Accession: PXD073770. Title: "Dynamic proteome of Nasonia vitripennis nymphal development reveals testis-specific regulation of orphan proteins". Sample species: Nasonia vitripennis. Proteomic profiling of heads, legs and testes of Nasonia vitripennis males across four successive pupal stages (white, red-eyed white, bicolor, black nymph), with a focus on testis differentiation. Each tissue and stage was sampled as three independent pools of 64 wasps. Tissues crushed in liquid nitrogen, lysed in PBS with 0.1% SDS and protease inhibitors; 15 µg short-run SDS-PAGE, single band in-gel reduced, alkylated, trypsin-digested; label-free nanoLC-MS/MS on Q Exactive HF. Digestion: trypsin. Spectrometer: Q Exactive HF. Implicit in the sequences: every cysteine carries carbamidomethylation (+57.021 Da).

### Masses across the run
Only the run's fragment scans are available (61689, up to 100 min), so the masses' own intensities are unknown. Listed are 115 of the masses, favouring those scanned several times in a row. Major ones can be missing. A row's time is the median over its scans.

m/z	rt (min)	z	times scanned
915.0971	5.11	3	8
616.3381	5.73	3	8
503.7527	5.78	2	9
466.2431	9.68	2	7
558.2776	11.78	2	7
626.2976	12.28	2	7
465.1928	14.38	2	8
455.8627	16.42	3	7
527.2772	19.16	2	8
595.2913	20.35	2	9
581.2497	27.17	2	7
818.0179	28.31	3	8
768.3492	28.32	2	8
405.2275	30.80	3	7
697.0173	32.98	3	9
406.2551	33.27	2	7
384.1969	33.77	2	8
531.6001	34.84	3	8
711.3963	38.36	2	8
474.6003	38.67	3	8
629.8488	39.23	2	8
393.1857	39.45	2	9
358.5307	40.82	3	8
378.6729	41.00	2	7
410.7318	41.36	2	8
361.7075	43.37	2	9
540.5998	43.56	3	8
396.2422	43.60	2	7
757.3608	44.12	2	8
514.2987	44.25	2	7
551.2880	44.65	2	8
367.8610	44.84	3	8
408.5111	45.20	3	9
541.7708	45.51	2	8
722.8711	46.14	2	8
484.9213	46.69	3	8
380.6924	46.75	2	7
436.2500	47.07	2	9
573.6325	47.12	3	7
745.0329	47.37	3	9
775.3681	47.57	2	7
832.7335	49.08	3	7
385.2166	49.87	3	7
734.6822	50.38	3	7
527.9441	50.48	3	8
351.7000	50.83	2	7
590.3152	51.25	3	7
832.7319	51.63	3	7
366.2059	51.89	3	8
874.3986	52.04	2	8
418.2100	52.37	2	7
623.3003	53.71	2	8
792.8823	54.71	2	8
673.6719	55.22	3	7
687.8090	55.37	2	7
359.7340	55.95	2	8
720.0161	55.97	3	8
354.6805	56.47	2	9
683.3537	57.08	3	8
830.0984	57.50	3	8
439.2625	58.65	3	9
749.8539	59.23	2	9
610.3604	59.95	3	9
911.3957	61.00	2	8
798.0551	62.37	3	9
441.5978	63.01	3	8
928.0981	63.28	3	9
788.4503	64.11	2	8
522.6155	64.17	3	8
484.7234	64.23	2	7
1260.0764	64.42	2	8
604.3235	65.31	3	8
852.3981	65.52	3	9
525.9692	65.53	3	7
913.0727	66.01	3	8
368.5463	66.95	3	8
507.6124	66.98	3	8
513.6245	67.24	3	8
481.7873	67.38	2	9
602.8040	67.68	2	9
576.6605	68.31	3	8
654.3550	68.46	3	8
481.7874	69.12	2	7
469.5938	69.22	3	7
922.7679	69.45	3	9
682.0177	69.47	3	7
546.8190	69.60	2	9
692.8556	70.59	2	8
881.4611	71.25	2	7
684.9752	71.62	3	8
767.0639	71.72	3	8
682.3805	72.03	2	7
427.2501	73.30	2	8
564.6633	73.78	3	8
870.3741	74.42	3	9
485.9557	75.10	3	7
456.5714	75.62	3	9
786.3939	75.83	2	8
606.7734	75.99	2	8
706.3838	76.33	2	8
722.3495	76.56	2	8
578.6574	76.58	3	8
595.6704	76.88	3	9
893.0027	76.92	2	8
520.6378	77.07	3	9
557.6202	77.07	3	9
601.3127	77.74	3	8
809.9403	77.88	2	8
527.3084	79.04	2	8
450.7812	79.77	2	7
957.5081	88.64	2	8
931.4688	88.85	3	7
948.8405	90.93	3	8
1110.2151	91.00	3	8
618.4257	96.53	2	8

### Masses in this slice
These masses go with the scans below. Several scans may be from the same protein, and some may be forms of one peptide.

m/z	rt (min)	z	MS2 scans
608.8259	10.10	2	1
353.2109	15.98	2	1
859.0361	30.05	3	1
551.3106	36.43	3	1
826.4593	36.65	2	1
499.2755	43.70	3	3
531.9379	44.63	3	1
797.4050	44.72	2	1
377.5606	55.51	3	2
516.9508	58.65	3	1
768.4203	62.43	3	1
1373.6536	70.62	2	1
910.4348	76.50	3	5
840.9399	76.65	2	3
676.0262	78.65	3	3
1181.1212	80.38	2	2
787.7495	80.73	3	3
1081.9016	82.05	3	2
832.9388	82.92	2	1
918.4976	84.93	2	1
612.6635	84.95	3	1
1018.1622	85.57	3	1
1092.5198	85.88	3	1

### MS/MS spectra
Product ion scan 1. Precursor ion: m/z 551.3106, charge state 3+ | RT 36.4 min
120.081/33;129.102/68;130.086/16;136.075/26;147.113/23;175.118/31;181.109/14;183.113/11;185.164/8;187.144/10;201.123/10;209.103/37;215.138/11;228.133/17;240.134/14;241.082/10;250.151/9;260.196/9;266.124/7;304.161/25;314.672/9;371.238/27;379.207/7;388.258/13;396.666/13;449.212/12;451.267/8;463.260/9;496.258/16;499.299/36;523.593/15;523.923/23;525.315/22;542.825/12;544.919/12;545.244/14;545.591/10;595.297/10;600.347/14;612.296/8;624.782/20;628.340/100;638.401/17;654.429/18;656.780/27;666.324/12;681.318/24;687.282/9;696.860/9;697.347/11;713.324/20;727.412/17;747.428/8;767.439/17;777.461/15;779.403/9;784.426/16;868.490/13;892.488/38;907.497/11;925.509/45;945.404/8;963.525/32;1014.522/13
Interpretation: RTLQEVGTELHQIK, very strong, 99%
Peak labels: y1-H2O 129.102, y1-NH3 130.086, y1 147.113, b4++ 250.151, y2 260.196, b5++ 314.672, b3 371.238, int. LHQ 379.207, y3 388.258, y8++ 463.260, b4 499.299, y4 525.315, a5 600.347, b5 628.340, y5 638.401, b12++ 696.860, b6 727.412, y6 767.439, b7 784.426, y7 868.490, y8-H2O 907.497, y8 925.509, b9 1014.522

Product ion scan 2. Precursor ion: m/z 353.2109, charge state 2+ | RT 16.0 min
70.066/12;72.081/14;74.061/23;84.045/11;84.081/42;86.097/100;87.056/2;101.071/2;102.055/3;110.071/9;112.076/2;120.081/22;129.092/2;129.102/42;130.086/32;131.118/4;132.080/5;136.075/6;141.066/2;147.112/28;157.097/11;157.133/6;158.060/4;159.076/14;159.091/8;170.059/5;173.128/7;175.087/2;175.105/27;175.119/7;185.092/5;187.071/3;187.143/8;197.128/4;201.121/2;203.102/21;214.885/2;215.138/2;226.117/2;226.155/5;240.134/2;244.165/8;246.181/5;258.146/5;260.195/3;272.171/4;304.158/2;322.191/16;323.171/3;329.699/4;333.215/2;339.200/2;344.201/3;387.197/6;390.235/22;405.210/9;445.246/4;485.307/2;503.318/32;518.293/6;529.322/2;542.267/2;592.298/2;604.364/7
Interpretation: TTIGSVK, very strong, 99%
Peak labels: imm. V 72.081, a1 74.061, imm. K-NH3 84.081, imm. L/I 86.097, y1-H2O 129.102, y1-NH3 130.086, y1 147.112, a2 175.105, b2-H2O 185.092, int. TI-CO 187.143, int. TI-H2O 197.128, b2 203.102, int. TI 215.138, int. IGS-H2O 240.134, y2 246.181, int. IGS 258.146, y3 333.215, precursor-H2O++ 344.201, y4 390.235, y5-H2O 485.307, y5 503.318, y6 604.364

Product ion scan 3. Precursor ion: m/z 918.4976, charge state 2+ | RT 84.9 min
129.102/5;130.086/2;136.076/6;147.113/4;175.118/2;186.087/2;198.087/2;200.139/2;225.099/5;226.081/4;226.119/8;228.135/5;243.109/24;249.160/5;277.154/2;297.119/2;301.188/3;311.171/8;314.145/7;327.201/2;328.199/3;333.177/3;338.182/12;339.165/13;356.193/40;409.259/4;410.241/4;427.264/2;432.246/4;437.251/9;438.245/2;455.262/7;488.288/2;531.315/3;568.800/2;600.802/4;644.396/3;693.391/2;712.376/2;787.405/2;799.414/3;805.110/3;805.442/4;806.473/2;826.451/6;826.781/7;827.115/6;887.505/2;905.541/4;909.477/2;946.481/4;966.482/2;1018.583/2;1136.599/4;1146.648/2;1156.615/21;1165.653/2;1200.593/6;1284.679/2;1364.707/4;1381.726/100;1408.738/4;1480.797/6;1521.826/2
Interpretation: QNLVPQPIFSFYLNR, very strong, 99%
Peak labels: imm. Y 136.076, y1 175.118, int. NL-CO 200.139, b2-H2O 225.099, b2-NH3 226.081, int. PQ 226.119, int. NL 228.135, b2 243.109, int. YL-CO 249.160, int. YL 277.154, int. NLV 327.201, a3 328.199, b3-H2O 338.182, b3-NH3 339.165, b3 356.193, a4 427.264, b4-H2O 437.251, b4 455.262, y5 712.376, y6 799.414, y7 946.481, y9 1156.615, y10 1284.679, y11-NH3 1364.707, y11 1381.726, y12 1480.797

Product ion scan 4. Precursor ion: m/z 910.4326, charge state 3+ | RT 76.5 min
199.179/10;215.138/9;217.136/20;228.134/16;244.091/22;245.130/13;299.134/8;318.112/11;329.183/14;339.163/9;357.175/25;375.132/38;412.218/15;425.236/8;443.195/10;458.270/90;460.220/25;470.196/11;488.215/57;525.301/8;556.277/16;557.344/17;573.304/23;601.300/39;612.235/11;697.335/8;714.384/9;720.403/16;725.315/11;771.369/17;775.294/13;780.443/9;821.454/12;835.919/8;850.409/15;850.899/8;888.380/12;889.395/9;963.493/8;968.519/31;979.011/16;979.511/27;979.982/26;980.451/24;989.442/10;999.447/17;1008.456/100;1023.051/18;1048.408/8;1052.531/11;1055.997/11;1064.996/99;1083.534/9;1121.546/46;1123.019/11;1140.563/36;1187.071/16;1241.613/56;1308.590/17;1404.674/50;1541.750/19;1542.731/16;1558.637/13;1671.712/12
Interpretation: IGGEMILGGSDSAHYTGDFTYVPVSR, very strong, 99%
Peak labels: int. MI-CO 217.136, b3 228.134, int. GGE 244.091, int. MI 245.130, int. GEM 318.112, a4 329.183, b4-H2O 339.163, b4 357.175, int. GGEM 375.132, y4 458.270, a5 460.220, b5 488.215, y5 557.344, a6 573.304, b6 601.300, b7 714.384, y6 720.403, y13++ 771.369, y7 821.454, y15++ 850.409, y8 968.519, y19-H2O++ 999.447, y19++ 1008.456, y20-H2O++ 1055.997, y20++ 1064.996, y9 1083.534, y21++ 1121.546, y10 1140.563, y22++ 1187.071, y11 1241.613, y25++ 1308.590, y12 1404.674, y13 1541.750

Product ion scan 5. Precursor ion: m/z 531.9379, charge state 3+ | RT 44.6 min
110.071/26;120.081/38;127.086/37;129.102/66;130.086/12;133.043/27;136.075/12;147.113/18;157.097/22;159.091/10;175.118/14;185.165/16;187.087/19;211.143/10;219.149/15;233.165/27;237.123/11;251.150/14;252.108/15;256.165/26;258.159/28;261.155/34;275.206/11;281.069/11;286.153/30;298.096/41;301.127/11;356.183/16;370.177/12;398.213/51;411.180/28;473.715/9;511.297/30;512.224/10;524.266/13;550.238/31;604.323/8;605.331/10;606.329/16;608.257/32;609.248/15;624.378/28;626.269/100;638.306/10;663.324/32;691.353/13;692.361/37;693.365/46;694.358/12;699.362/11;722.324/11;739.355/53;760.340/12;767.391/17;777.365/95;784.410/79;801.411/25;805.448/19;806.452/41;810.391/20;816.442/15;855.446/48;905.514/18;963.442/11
Interpretation: CHITNIACLLHNK, very strong, 99%
Peak labels: imm. H 110.071, y1-H2O 129.102, y1-NH3 130.086, a1 133.043, y1 147.113, int. HI 251.150, int. HN 252.108, y2 261.155, b2 298.096, b6++ 370.177, y3 398.213, b3 411.180, y4 511.297, b4 512.224, int. CLLH 524.266, b5-H2O 608.257, b5-NH3 609.248, y5 624.378, b5 626.269, b6-NH3 722.324, b6 739.355, y6-NH3 767.391, y6 784.410, b7 810.391, y7 855.446
Another precursor seems to contribute: VWNLTNCR, 2+, precursor 531.76. Ions: y1 175.118, b2 286.153, y4 550.238, y5 663.324, y6 777.365, y7 963.442

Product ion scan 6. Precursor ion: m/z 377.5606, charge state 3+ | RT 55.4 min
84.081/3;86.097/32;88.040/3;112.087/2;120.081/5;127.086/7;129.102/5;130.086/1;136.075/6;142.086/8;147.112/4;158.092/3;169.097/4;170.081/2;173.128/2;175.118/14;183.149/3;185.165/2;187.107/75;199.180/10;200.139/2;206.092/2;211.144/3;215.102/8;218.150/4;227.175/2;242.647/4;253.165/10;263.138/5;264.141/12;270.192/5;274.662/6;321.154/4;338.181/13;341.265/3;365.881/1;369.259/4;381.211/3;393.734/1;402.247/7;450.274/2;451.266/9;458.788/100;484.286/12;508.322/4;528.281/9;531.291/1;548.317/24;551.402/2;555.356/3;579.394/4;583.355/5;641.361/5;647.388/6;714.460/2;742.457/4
Interpretation: DVLRVPLYR, very strong, 99%
Peak labels: imm. L/I 86.097, a1 88.040, imm. R-NH3 112.087, imm. Y 136.075, y1-NH3 158.092, y1 175.118, int. PL-CO 183.149, a2 187.107, int. PL 211.144, b2 215.102, b4++ 242.647, int. LR 270.192, y4++ 274.662, y2-NH3 321.154, y2 338.181, int. VLR 369.259, y6-NH3++ 393.734, y6++ 402.247, y7-NH3++ 450.274, y3 451.266, y7++ 458.788, b4 484.286, y8++ 508.322, y4-NH3 531.291, y4 548.317, a5 555.356, b5 583.355, y5 647.388

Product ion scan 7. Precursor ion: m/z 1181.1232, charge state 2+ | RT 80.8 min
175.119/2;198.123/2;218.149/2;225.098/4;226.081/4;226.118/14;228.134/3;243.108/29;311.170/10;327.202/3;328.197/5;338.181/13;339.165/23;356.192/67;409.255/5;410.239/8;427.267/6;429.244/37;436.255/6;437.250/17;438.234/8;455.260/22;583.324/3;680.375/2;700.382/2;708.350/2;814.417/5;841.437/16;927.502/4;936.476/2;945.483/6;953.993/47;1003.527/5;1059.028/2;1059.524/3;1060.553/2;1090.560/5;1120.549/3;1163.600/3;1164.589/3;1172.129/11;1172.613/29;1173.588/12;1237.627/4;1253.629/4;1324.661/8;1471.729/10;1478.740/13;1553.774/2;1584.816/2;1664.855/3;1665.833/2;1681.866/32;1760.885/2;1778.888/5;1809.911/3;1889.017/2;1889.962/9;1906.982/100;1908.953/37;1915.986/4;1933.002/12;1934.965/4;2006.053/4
Against scan 3, the neutral mass is about 525.25 Da heavier. Recurring here: scan 3's b2, b3 and b4. Shifted by that mass: scan 3's y5 to 1237.627 (y10 here), y6 to 1324.661 (y11 here), y7 to 1471.729 (y12 here), y9 to 1681.866 (y14 here), y10 to 1809.911 (y15 here).
Interpretation: QNLVPQPIFSFYLNRDPNAK, very strong, 99%
Peak labels: int. PQ-CO 198.123, y2 218.149, b2-H2O 225.098, b2-NH3 226.081, int. PQ 226.118, int. NL 228.134, b2 243.108, int. NLV 327.202, a3 328.197, b3-H2O 338.181, b3-NH3 339.165, b3 356.192, a4 427.267, y4 429.244, int. PQPI 436.255, b4-H2O 437.250, b4-NH3 438.234, b4 455.260, int. PQPIF 583.324, b6 680.375, y7 814.417, y14++ 841.437, y8 927.502, y16-NH3++ 945.483, y16++ 953.993, y17++ 1003.527, y9 1090.560, precursor-NH3++ 1172.613, y10 1237.627, y11 1324.661, y12 1471.729, y13 1584.816, y14 1681.866, y15 1809.911, y16-NH3 1889.962, y16 1906.982, b16 1933.002, y17 2006.053

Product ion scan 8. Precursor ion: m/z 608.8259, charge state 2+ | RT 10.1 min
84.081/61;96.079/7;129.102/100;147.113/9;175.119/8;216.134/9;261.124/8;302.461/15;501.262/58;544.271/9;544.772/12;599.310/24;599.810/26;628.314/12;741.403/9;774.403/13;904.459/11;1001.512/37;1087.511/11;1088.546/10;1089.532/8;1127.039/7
Interpretation: KSPYIQSTHR, very strong, 99%
Peak labels: imm. K-NH3 84.081, y1 175.119, b2 216.134, int. PY 261.124, y8++ 501.262, y9++ 544.772, precursor-H2O++ 599.810, y5 628.314, y6 741.403, y7 904.459, y8 1001.512, y9 1088.546

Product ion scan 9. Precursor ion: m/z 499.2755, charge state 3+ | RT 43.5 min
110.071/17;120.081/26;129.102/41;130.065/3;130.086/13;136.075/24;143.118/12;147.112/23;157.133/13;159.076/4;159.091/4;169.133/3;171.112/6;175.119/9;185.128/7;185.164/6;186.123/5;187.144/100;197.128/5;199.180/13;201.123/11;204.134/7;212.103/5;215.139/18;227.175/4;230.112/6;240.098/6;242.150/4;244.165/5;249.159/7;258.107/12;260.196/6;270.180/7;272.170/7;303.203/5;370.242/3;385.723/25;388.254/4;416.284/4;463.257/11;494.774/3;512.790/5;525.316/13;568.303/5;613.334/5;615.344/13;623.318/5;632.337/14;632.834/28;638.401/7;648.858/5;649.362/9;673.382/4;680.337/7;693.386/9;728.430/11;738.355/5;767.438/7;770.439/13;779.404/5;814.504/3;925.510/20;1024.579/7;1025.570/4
Compared with scan 1, the neutral mass is about 156.11 Da lighter. Recurring here: that scan's y1, y2, y3, y4, y5, y6, y8 and y8++. Moved by the same mass: scan 1's b3 to 215.139 (b2 here).
Interpretation: TLQEVGTELHQIK, very strong, 99%
Peak labels: imm. H 110.071, y1-H2O 129.102, y1-NH3 130.086, y1 147.112, int. GT 159.076, a2 187.144, b2-H2O 197.128, b2 215.139, int. QE-CO 230.112, int. QE-H2O 240.098, int. LQ 242.150, int. QE 258.107, y2 260.196, y3-H2O 370.242, y3 388.254, y8++ 463.257, y9++ 512.790, y4 525.316, y10-H2O++ 568.303, y11-H2O++ 632.337, y11-NH3++ 632.834, y5 638.401, y6 767.438, y8 925.510, y9 1024.579

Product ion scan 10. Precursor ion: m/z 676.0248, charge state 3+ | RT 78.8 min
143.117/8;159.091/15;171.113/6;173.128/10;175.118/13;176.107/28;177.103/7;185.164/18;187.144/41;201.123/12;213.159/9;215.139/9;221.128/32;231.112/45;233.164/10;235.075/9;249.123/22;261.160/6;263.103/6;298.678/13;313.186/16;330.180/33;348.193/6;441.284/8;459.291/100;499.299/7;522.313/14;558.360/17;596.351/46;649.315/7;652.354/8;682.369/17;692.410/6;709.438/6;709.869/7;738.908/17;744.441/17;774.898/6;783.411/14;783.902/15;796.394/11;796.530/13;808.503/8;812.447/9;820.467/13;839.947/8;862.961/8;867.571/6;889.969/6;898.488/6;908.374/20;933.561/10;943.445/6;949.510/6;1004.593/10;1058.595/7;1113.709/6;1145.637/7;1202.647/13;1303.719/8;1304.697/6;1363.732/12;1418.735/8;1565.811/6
Interpretation: FTVIFDTGSSNLWVPSKK, very strong, 99%
Peak labels: imm. W 159.091, int. TV-CO 173.128, int. VI-CO 185.164, int. TV 201.123, int. VI 213.159, a2 221.128, b2-H2O 231.112, int. IF-CO 233.164, b2 249.123, int. IF 261.160, int. FD 263.103, int. PSK 313.186, b3-H2O 330.180, b3 348.193, y4-H2O 441.284, y4 459.291, y5 558.360, y12++ 652.354, y13++ 709.869, y6 744.441, y14-NH3++ 774.898, y14++ 783.411, y15++ 839.947, y9 1058.595, y10 1145.637, y11 1202.647, y12 1303.719, y13 1418.735, y14 1565.811

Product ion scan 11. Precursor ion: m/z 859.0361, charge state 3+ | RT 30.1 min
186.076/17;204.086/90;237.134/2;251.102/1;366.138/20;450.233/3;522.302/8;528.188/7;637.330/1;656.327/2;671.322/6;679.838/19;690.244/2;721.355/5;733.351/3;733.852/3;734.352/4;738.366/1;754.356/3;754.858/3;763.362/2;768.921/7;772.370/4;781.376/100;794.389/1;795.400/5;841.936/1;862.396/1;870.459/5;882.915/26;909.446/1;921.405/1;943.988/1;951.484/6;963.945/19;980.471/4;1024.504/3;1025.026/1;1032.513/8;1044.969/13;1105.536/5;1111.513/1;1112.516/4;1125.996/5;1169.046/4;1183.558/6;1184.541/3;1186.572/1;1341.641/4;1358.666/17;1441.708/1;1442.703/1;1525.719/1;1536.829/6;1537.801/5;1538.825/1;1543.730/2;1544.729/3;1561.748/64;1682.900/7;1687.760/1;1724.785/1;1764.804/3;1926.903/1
Interpretation: SYKAN[Glycan:HexNAc2Hex5]GTDFSIR, strong, 90%
Peak labels: HexNAc-H2O oxonium 186.076, HexNAc oxonium 204.086, b2 251.102, HexHexNAc oxonium 366.138, b4 450.233, y4 522.302, Hex2HexNAc oxonium 528.188, y5 637.330, Y0++ 679.838, y6-NH3 721.355, y6 738.366, Y1++ 781.376, y7 795.400, Y2++ 882.915, y8 909.446, Y3++ 963.945, y9 980.471, Y4++ 1044.969, Y5++ 1125.996, b11 1184.541, Y0 1358.666, Y1 1561.748, Y2 1764.804, Y3 1926.903

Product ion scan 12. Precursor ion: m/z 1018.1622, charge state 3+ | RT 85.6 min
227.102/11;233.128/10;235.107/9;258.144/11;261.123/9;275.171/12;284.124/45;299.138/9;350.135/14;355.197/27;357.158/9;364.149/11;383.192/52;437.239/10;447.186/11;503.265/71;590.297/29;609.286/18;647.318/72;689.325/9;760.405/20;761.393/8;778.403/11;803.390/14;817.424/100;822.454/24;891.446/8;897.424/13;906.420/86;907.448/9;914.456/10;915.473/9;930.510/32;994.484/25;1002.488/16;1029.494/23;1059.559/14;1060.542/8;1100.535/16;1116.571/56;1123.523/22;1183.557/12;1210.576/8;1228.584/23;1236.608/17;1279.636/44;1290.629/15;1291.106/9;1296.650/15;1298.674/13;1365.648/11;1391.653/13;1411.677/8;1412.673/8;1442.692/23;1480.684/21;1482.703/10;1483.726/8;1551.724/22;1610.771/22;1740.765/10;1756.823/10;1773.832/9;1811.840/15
Interpretation: ADPVPEPLSNYLDAQYYGEIGIGSPMQK, very strong, 99%
Peak labels: int. PE 227.102, y2-NH3 258.144, y2 275.171, b3 284.124, int. YGE 350.135, a4 355.197, int. PMQ 357.158, b4 383.192, int. PEPL 437.239, y4 503.265, y5 590.297, b6 609.286, y6 647.318, y7 760.405, y8 817.424, y9 930.510, y27+++ 994.484, b10-H2O 1002.488, y10 1059.559, y11 1116.571, b11 1183.557, y12 1279.636, b12 1296.650, b13 1411.677, b13 iso1 1412.673, y13 1442.692, b14 1482.703, b15 1610.771, y16 1756.823, b16 1773.832

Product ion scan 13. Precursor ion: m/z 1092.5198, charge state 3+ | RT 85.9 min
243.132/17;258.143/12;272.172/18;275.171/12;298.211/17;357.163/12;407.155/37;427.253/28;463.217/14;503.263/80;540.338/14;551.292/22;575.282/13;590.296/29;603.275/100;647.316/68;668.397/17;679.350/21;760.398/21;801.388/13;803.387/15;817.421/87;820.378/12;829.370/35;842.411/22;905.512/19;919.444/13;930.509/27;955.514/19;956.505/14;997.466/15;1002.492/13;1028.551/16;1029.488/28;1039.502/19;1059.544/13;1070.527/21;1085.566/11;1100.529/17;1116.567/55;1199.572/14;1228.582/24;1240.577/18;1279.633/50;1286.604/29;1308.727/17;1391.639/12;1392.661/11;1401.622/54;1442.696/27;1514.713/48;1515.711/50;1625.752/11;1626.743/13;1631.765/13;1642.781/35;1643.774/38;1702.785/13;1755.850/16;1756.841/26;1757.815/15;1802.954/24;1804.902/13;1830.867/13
Interpretation: YGADPVPEPLSNYLDAQYYGEIGIGSPMQK selected as M+3, weak, 50%; alternatively YGADPVPEPLSNYLDAQ[Deamidated]YYGEIGIGSPMQK selected as M+2, weak, 45%
Peak labels (best match): int. EI 243.132, y2-NH3 258.143, y2 275.171, b4 407.155, int. YLDA 463.217, y4 503.263, a6 575.282, y5 590.296, b6 603.275, y6 647.316, y7 760.398, y8 817.421, b8 829.370, y9 930.509, b10 1039.502, y10 1059.544, y11 1116.567, b12 1240.577, y12 1279.633, y13 1442.696, b15 1631.765, b16 1702.785

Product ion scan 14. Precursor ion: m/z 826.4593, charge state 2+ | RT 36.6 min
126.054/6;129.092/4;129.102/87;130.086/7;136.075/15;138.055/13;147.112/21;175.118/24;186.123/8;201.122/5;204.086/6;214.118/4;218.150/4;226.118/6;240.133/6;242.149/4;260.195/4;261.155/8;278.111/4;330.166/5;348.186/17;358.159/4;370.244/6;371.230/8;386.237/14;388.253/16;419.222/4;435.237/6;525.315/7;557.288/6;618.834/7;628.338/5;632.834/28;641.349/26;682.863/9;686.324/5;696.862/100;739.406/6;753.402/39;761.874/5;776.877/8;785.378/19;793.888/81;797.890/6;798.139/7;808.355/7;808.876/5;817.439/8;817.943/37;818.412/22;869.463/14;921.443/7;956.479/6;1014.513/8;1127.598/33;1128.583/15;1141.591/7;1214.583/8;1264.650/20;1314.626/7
Same neutral mass as scan 1, in a different charge state and at about the same time. Shared peaks include that scan's b5, b9, b12++, y1, y2, y3 and y4.
Interpretation: RTLQEVGTELHQIK, very strong, 99%
Peak labels: y1-H2O 129.102, y1-NH3 130.086, y1 147.112, int. LQ 242.149, y2 260.195, y3-H2O 370.244, y3-NH3 371.230, y3 388.253, y4 525.315, b5 628.338, b11++ 632.834, y11++ 641.349, b12++ 696.862, y13-H2O++ 739.406, b13++ 753.402, precursor-NH3++ 817.943, b9 1014.513, b10 1127.598, b11 1264.650

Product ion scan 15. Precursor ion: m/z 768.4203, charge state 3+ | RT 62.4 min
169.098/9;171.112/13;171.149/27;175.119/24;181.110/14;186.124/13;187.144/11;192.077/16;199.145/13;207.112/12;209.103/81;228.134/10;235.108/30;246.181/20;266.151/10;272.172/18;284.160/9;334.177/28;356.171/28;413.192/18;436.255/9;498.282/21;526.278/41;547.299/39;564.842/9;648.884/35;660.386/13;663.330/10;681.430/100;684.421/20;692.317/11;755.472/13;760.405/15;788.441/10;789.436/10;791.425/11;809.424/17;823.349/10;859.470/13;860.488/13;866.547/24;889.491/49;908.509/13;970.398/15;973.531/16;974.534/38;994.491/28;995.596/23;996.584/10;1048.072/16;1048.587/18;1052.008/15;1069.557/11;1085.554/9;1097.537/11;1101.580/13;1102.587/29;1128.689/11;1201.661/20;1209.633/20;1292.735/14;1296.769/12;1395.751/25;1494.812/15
Interpretation: AHFGLPSVVGEDVEGKPPIQVK, strong, 90%
Peak labels: int. GL 171.112, int. VV-CO 171.149, a2 181.110, int. GK 186.124, int. VV 199.145, b2 209.103, int. QV 228.134, y2 246.181, int. PSV-H2O 266.151, int. PSV 284.160, b3 356.171, b4 413.192, int. PPIQ 436.255, a5 498.282, b5 526.278, y6 681.430, y15-H2O++ 788.441, b8-H2O 791.425, b8 809.424, y8 866.547, y17++ 889.491, b9 908.509, y19++ 974.534, y9 995.596, y20++ 1048.072, y13 1395.751, y14 1494.812
Another precursor seems to contribute: AYVVQNAQLPFQR, 2+, precursor 767.41. Ions: y1 175.119, b2 235.108, b3 334.177, y4 547.299, y5 660.386, y9 1101.580

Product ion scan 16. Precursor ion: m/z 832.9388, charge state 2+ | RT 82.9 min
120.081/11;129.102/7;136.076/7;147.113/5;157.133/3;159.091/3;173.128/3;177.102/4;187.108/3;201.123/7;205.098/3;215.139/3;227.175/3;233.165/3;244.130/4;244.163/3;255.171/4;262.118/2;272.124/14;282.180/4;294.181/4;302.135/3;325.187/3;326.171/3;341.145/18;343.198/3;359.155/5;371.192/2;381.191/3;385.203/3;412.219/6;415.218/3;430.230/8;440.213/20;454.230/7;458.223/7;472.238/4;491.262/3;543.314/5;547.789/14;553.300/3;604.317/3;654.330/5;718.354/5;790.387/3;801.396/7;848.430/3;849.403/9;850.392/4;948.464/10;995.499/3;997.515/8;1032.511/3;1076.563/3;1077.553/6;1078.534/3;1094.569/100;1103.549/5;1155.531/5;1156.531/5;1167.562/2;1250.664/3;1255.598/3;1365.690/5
Interpretation: ISVDGVPPVFYNMVK, very strong, 99%
Peak labels: imm. F 120.081, y1-H2O 129.102, imm. Y 136.076, y1 147.113, a2 173.128, int. SV 187.108, b2 201.123, int. VDG 272.124, b3-H2O 282.180, int. VPP 294.181, int. SVD 302.135, int. SVDG 359.155, int. VDGV 371.192, b4 415.218, b5-H2O 454.230, b5 472.238, y4 491.262, y9++ 547.789, b6-H2O 553.300, y5 654.330, int. PPVFYN 718.354, y6 801.396, y8 997.515, y9-NH3 1077.553, y9 1094.569, y11 1250.664, y12 1365.690
Another precursor seems to contribute: GFGFVCFSLAEEATK, 2+, precursor 831.89. Ions: b2 205.098, b3 262.118, y8 848.430, y9 995.499, y10 1155.531

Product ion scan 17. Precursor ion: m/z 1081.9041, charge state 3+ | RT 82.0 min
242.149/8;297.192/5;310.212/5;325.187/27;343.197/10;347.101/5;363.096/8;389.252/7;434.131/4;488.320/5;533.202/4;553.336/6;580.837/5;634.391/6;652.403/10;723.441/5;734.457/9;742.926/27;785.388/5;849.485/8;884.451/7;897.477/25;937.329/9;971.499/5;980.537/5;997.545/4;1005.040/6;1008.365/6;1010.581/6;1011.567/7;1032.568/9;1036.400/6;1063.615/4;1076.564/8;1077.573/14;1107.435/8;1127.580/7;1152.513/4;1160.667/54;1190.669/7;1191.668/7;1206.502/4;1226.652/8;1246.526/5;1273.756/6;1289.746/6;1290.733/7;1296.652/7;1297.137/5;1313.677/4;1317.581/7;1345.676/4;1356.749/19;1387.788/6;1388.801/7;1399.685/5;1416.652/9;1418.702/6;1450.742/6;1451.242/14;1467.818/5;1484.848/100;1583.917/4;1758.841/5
Interpretation: IGATPIVAGEAM[Oxidation]VSCDAVPNLPTIDFVVGGKK selected as M+1, very strong, 99%
Peak labels: b3 242.149, int. PIV 310.212, b4-H2O 325.187, b4 343.197, int. CDA 347.101, int. SCD 363.096, y4 389.252, y5 488.320, b6 553.336, y11++ 580.837, b7-H2O 634.391, b7 652.403, b8 723.441, y7 734.457, y14++ 742.926, y8 849.485, b11 980.537, y10 1063.615, b12 1127.580, y11 1160.667, b13 1226.652, y12 1273.756, b14 1313.677, y26++ 1345.676, y13 1387.788, y13 iso1 1388.801, y28++ 1450.742, y28++ iso1 1451.242, y14-NH3 1467.818, y14 1484.848, y15 1583.917, b18 1758.841

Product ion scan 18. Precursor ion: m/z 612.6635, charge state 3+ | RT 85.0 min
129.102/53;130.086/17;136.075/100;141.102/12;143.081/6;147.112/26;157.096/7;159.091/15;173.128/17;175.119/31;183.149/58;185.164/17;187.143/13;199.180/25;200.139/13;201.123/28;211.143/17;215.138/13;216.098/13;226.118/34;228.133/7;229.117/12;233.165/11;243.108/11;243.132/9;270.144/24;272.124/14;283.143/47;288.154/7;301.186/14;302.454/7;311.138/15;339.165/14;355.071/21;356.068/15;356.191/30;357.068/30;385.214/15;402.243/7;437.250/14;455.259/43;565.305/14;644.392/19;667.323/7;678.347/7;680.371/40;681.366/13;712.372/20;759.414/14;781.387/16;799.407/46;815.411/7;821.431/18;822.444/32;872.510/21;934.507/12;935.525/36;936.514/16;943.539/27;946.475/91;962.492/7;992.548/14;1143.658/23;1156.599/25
Same neutral mass as scan 3, in a different charge state and at about the same time. The peaks in common include that scan's b2, b3, b4, y1, y5, y6, y7 and y9.
Interpretation: QNLVPQPIFSFYLNR, very strong, 99%
Peak labels: imm. Y 136.075, y1 175.119, b2 243.108, b3-NH3 339.165, b3 356.191, y3-NH3 385.214, y3 402.243, b4-H2O 437.250, b4 455.259, y4 565.305, b6 680.371, y5 712.372, b7-H2O 759.414, y6-H2O 781.387, y6 799.407, y7 946.475, y9 1156.599

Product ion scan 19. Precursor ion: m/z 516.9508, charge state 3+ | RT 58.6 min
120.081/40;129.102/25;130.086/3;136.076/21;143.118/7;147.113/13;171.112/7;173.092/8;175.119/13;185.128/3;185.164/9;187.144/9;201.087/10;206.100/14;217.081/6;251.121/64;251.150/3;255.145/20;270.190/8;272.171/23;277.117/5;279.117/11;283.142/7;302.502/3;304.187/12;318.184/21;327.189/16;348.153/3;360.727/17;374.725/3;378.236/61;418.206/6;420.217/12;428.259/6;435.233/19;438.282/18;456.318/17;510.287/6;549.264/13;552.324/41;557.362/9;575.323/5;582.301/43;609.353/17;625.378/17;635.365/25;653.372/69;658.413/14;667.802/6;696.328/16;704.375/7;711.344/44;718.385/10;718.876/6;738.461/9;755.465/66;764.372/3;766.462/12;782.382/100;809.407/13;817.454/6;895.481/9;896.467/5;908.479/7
Interpretation: LGLNDKVLFESTGR, strong, 90%
Peak labels: imm. F 120.081, a2 143.118, b2 171.112, y1 175.119, y4 420.217, y9-NH3++ 510.287, y5 549.264, y6 696.328, y13++ 718.385, y7 809.407, y8 908.479

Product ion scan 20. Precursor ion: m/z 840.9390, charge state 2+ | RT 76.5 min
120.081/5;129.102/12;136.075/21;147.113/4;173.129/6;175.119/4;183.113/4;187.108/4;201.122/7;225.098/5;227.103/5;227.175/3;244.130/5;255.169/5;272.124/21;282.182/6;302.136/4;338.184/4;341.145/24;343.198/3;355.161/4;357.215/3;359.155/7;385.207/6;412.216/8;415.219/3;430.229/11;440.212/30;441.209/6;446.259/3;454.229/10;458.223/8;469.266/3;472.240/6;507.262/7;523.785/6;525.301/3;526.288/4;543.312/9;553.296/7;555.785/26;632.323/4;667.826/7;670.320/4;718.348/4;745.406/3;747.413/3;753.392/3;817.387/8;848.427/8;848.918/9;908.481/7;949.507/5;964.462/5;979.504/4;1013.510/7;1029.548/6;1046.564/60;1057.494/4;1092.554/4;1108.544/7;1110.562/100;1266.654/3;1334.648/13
Against scan 16, this peptide measures about 16.00 Da heavier. The peaks in common include that scan's b2, b4, b5 and y1. Shifted by that mass: that scan's y4 to 507.262, y5 to 670.320, y6 to 817.387, y8 to 1013.510, y9 to 1110.562.
Interpretation: ISVDGVPPVFYNM[Oxidation]VK, very strong, 99%
Peak labels: imm. F 120.081, y1-H2O 129.102, imm. Y 136.075, y1 147.113, a2 173.129, b2-H2O 183.113, b2 201.122, int. VDG 272.124, b3-H2O 282.182, int. SVD 302.136, int. SVDG 359.155, b4 415.219, b5-H2O 454.229, b5 472.240, y4 507.262, y9-CH4SO++ 523.785, b6-H2O 553.296, y9++ 555.785, y5 670.320, y6-CH4SO 753.392, y6 817.387, y8-CH4SO 949.507, y8 1013.510, y9-CH4SO 1046.564, y9 1110.562, y11 1266.654

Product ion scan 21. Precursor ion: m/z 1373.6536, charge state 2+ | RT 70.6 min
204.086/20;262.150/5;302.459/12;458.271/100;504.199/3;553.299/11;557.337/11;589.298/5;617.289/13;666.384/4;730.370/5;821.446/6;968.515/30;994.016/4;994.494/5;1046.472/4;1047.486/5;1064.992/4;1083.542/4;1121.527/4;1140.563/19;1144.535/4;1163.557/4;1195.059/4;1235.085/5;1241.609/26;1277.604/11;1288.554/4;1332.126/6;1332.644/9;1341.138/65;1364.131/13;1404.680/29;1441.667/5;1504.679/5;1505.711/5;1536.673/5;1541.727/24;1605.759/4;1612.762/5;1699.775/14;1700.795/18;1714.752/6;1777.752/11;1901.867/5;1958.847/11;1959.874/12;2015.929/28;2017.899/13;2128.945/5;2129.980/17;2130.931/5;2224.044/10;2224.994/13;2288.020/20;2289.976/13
Interpretation: IGGEM[Oxidation]ILGGSDSAHYTGDFTYVPVSR selected as M+1, very strong, 99%
Peak labels: y2 262.150, y4 458.271, b6-CH4SO 553.299, y5 557.337, a6 589.298, b6 617.289, b7 730.370, y7 821.446, y8 968.515, b11 1046.472, y20++ 1064.992, y9 1083.542, y21++ 1121.527, y10 1140.563, b22++ 1144.535, y22++ 1195.059, y11 1241.609, b14-CH4SO 1277.604, precursor-CH4SO++ 1341.138, precursor-H2O++ 1364.131, y12 1404.680, b15 1504.679, y13 1541.727, y14 1612.762, y15 1699.775, b18 1777.752, y17 1901.867, y18 1958.847, y19 2015.929, y20 2128.945, y21-H2O 2224.044, b22 2288.020

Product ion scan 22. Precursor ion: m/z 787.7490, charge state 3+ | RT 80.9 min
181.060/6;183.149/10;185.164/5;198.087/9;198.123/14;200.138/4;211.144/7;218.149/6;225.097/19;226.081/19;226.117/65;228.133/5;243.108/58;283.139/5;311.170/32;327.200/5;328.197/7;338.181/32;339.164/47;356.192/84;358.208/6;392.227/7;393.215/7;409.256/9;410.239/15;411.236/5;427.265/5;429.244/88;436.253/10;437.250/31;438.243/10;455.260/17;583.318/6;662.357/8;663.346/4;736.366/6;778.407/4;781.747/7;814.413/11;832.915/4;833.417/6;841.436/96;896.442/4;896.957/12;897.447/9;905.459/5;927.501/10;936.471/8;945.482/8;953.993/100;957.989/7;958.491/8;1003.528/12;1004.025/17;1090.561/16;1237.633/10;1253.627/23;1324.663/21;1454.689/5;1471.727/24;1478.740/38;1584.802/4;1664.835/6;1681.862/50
Same neutral mass as scan 7, at another charge and at about the same time. Shared peaks include that scan's y10, y11, y12, y13, y14, y14++, y16++ and y17++.
Interpretation: QNLVPQPIFSFYLNRDPNAK, very strong, 99%
Peak labels: int. PI-CO 183.149, int. PQ-CO 198.123, y2-H2O 200.138, int. PI 211.144, y2 218.149, b2-H2O 225.097, b2-NH3 226.081, int. PQ 226.117, int. NL 228.133, b2 243.108, int. PNA 283.139, int. NLV 327.200, a3 328.197, b3-H2O 338.181, b3-NH3 339.164, b3 356.192, int. PIF 358.208, y4-H2O 411.236, a4 427.265, y4 429.244, int. PQPI 436.253, b4-H2O 437.250, b4 455.260, int. PQPIF 583.318, b6-H2O 662.357, b6-NH3 663.346, y12++ 736.366, precursor-H2O+++ 781.747, y7 814.413, y14-NH3++ 832.915, y14-NH3++ iso1 833.417, y14++ 841.436, y15-NH3++ 896.957, y15++ 905.459, y8 927.501, y16-NH3++ 945.482, y16++ 953.993, b16-H2O++ 957.989, b16-NH3++ 958.491, y17++ 1003.528, y17++ iso1 1004.025, y9 1090.561, y10 1237.633, y11 1324.663, y12-NH3 1454.689, y12 1471.727, y13 1584.802, y14-NH3 1664.835, y14 1681.862

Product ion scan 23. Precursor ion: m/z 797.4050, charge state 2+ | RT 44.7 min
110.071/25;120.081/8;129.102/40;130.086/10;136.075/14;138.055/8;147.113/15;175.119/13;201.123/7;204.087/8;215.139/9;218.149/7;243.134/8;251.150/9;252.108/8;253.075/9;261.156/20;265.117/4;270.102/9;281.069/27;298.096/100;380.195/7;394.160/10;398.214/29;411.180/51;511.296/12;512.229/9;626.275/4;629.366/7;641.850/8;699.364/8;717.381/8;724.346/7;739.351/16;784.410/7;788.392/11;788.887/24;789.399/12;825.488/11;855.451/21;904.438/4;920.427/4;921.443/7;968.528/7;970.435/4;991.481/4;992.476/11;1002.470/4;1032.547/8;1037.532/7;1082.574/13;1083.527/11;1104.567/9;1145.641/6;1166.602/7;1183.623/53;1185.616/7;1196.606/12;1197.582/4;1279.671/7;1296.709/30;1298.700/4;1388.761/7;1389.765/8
The same neutral mass as scan 5, at another charge and at about the same time. The peaks in common include scan 5's b5, b6, y1, y2, y3, y4, y6 and y7.
Interpretation: CHITNIACLLHNK, very strong, 99%
Peak labels: imm. H 110.071, y1-H2O 129.102, y1-NH3 130.086, y1 147.113, int. IT 215.139, int. HI 251.150, int. HN 252.108, y2 261.156, a2 270.102, b2 298.096, y3 398.214, b3 411.180, y4 511.296, b4 512.229, b5 626.275, y12++ 717.381, b12++ 724.346, b6 739.351, y6 784.410, precursor-H2O++ 788.392, precursor-NH3++ 788.887, y7 855.451, y8 968.528, b8 970.435, y9 1082.574, y10-NH3 1166.602, y10 1183.623, b10 1196.606, y11-NH3 1279.671, y11 1296.709

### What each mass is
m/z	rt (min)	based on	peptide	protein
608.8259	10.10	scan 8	KSPYIQSTHR	Tubulin gamma chain (A0A7M7H4W8)
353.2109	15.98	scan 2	TTIGSVK	MHD domain-containing protein (A0A7M7GGP1)
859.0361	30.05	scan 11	SYKAN[Glycan:HexNAc2Hex5]GTDFSIR	Peptidase A1 domain-containing protein (A0A7M7G1X4)
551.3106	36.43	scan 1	RTLQEVGTELHQIK	Peptidase A1 domain-containing protein (A0A7M7G1X4)
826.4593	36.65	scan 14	RTLQEVGTELHQIK	Peptidase A1 domain-containing protein (A0A7M7G1X4)
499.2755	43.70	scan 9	TLQEVGTELHQIK	Peptidase A1 domain-containing protein (A0A7M7G1X4)
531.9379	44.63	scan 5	CHITNIACLLHNK	Peptidase A1 domain-containing protein (A0A7M7G1X4)
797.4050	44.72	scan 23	CHITNIACLLHNK	Peptidase A1 domain-containing protein (A0A7M7G1X4)
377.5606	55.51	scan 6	DVLRVPLYR	Peptidase A1 domain-containing protein (A0A7M7G1X4)
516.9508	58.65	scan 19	LGLNDKVLFESTGR	MHD domain-containing protein (A0A7M7GGP1)
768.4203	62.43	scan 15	AHFGLPSVVGEDVEGKPPIQVK	MHD domain-containing protein (A0A7M7GGP1)
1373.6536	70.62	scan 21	IGGEM[Oxidation]ILGGSDSAHYTGDFTYVPVSR selected as M+1	Peptidase A1 domain-containing protein (A0A7M7G1X4)
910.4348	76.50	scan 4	IGGEMILGGSDSAHYTGDFTYVPVSR	Peptidase A1 domain-containing protein (A0A7M7G1X4)
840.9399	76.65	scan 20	ISVDGVPPVFYNM[Oxidation]VK	Peptidase A1 domain-containing protein (A0A7M7G1X4)
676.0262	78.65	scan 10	FTVIFDTGSSNLWVPSKK	Peptidase A1 domain-containing protein (A0A7M7G1X4)
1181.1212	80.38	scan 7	QNLVPQPIFSFYLNRDPNAK	Peptidase A1 domain-containing protein (A0A7M7G1X4)
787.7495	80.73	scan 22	QNLVPQPIFSFYLNRDPNAK	Peptidase A1 domain-containing protein (A0A7M7G1X4)
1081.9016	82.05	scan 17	IGATPIVAGEAM[Oxidation]VSCDAVPNLPTIDFVVGGKK selected as M+1	Peptidase A1 domain-containing protein (A0A7M7G1X4)
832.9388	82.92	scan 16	ISVDGVPPVFYNMVK	Peptidase A1 domain-containing protein (A0A7M7G1X4)
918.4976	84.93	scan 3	QNLVPQPIFSFYLNR	Peptidase A1 domain-containing protein (A0A7M7G1X4)
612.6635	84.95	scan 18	QNLVPQPIFSFYLNR	Peptidase A1 domain-containing protein (A0A7M7G1X4)
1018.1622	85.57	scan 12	ADPVPEPLSNYLDAQYYGEIGIGSPMQK	Peptidase A1 domain-containing protein (A0A7M7G1X4)
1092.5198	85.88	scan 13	YGADPVPEPLSNYLDAQYYGEIGIGSPMQK selected as M+3 (uncertain)	Peptidase A1 domain-containing protein (A0A7M7G1X4)

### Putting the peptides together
- Scans 1, 3, 4, 5, 6, 7, 9, 10, 11, 12, 13, 14, 16, 17, 18, 20, 21, 22 and 23: 13 peptides of Peptidase A1 domain-containing protein (100114169, A0A7M7G1X4). These scans cover residues 18-26, 32-45, 48-108, 116-127, 181-241 and 289-320 of its 384 residues.
- Scans 2, 15 and 19: 3 peptides of MHD domain-containing protein (100114796, A0A7M7GGP1). These scans cover residues 211-224, 326-332 and 357-378 of its 422 residues.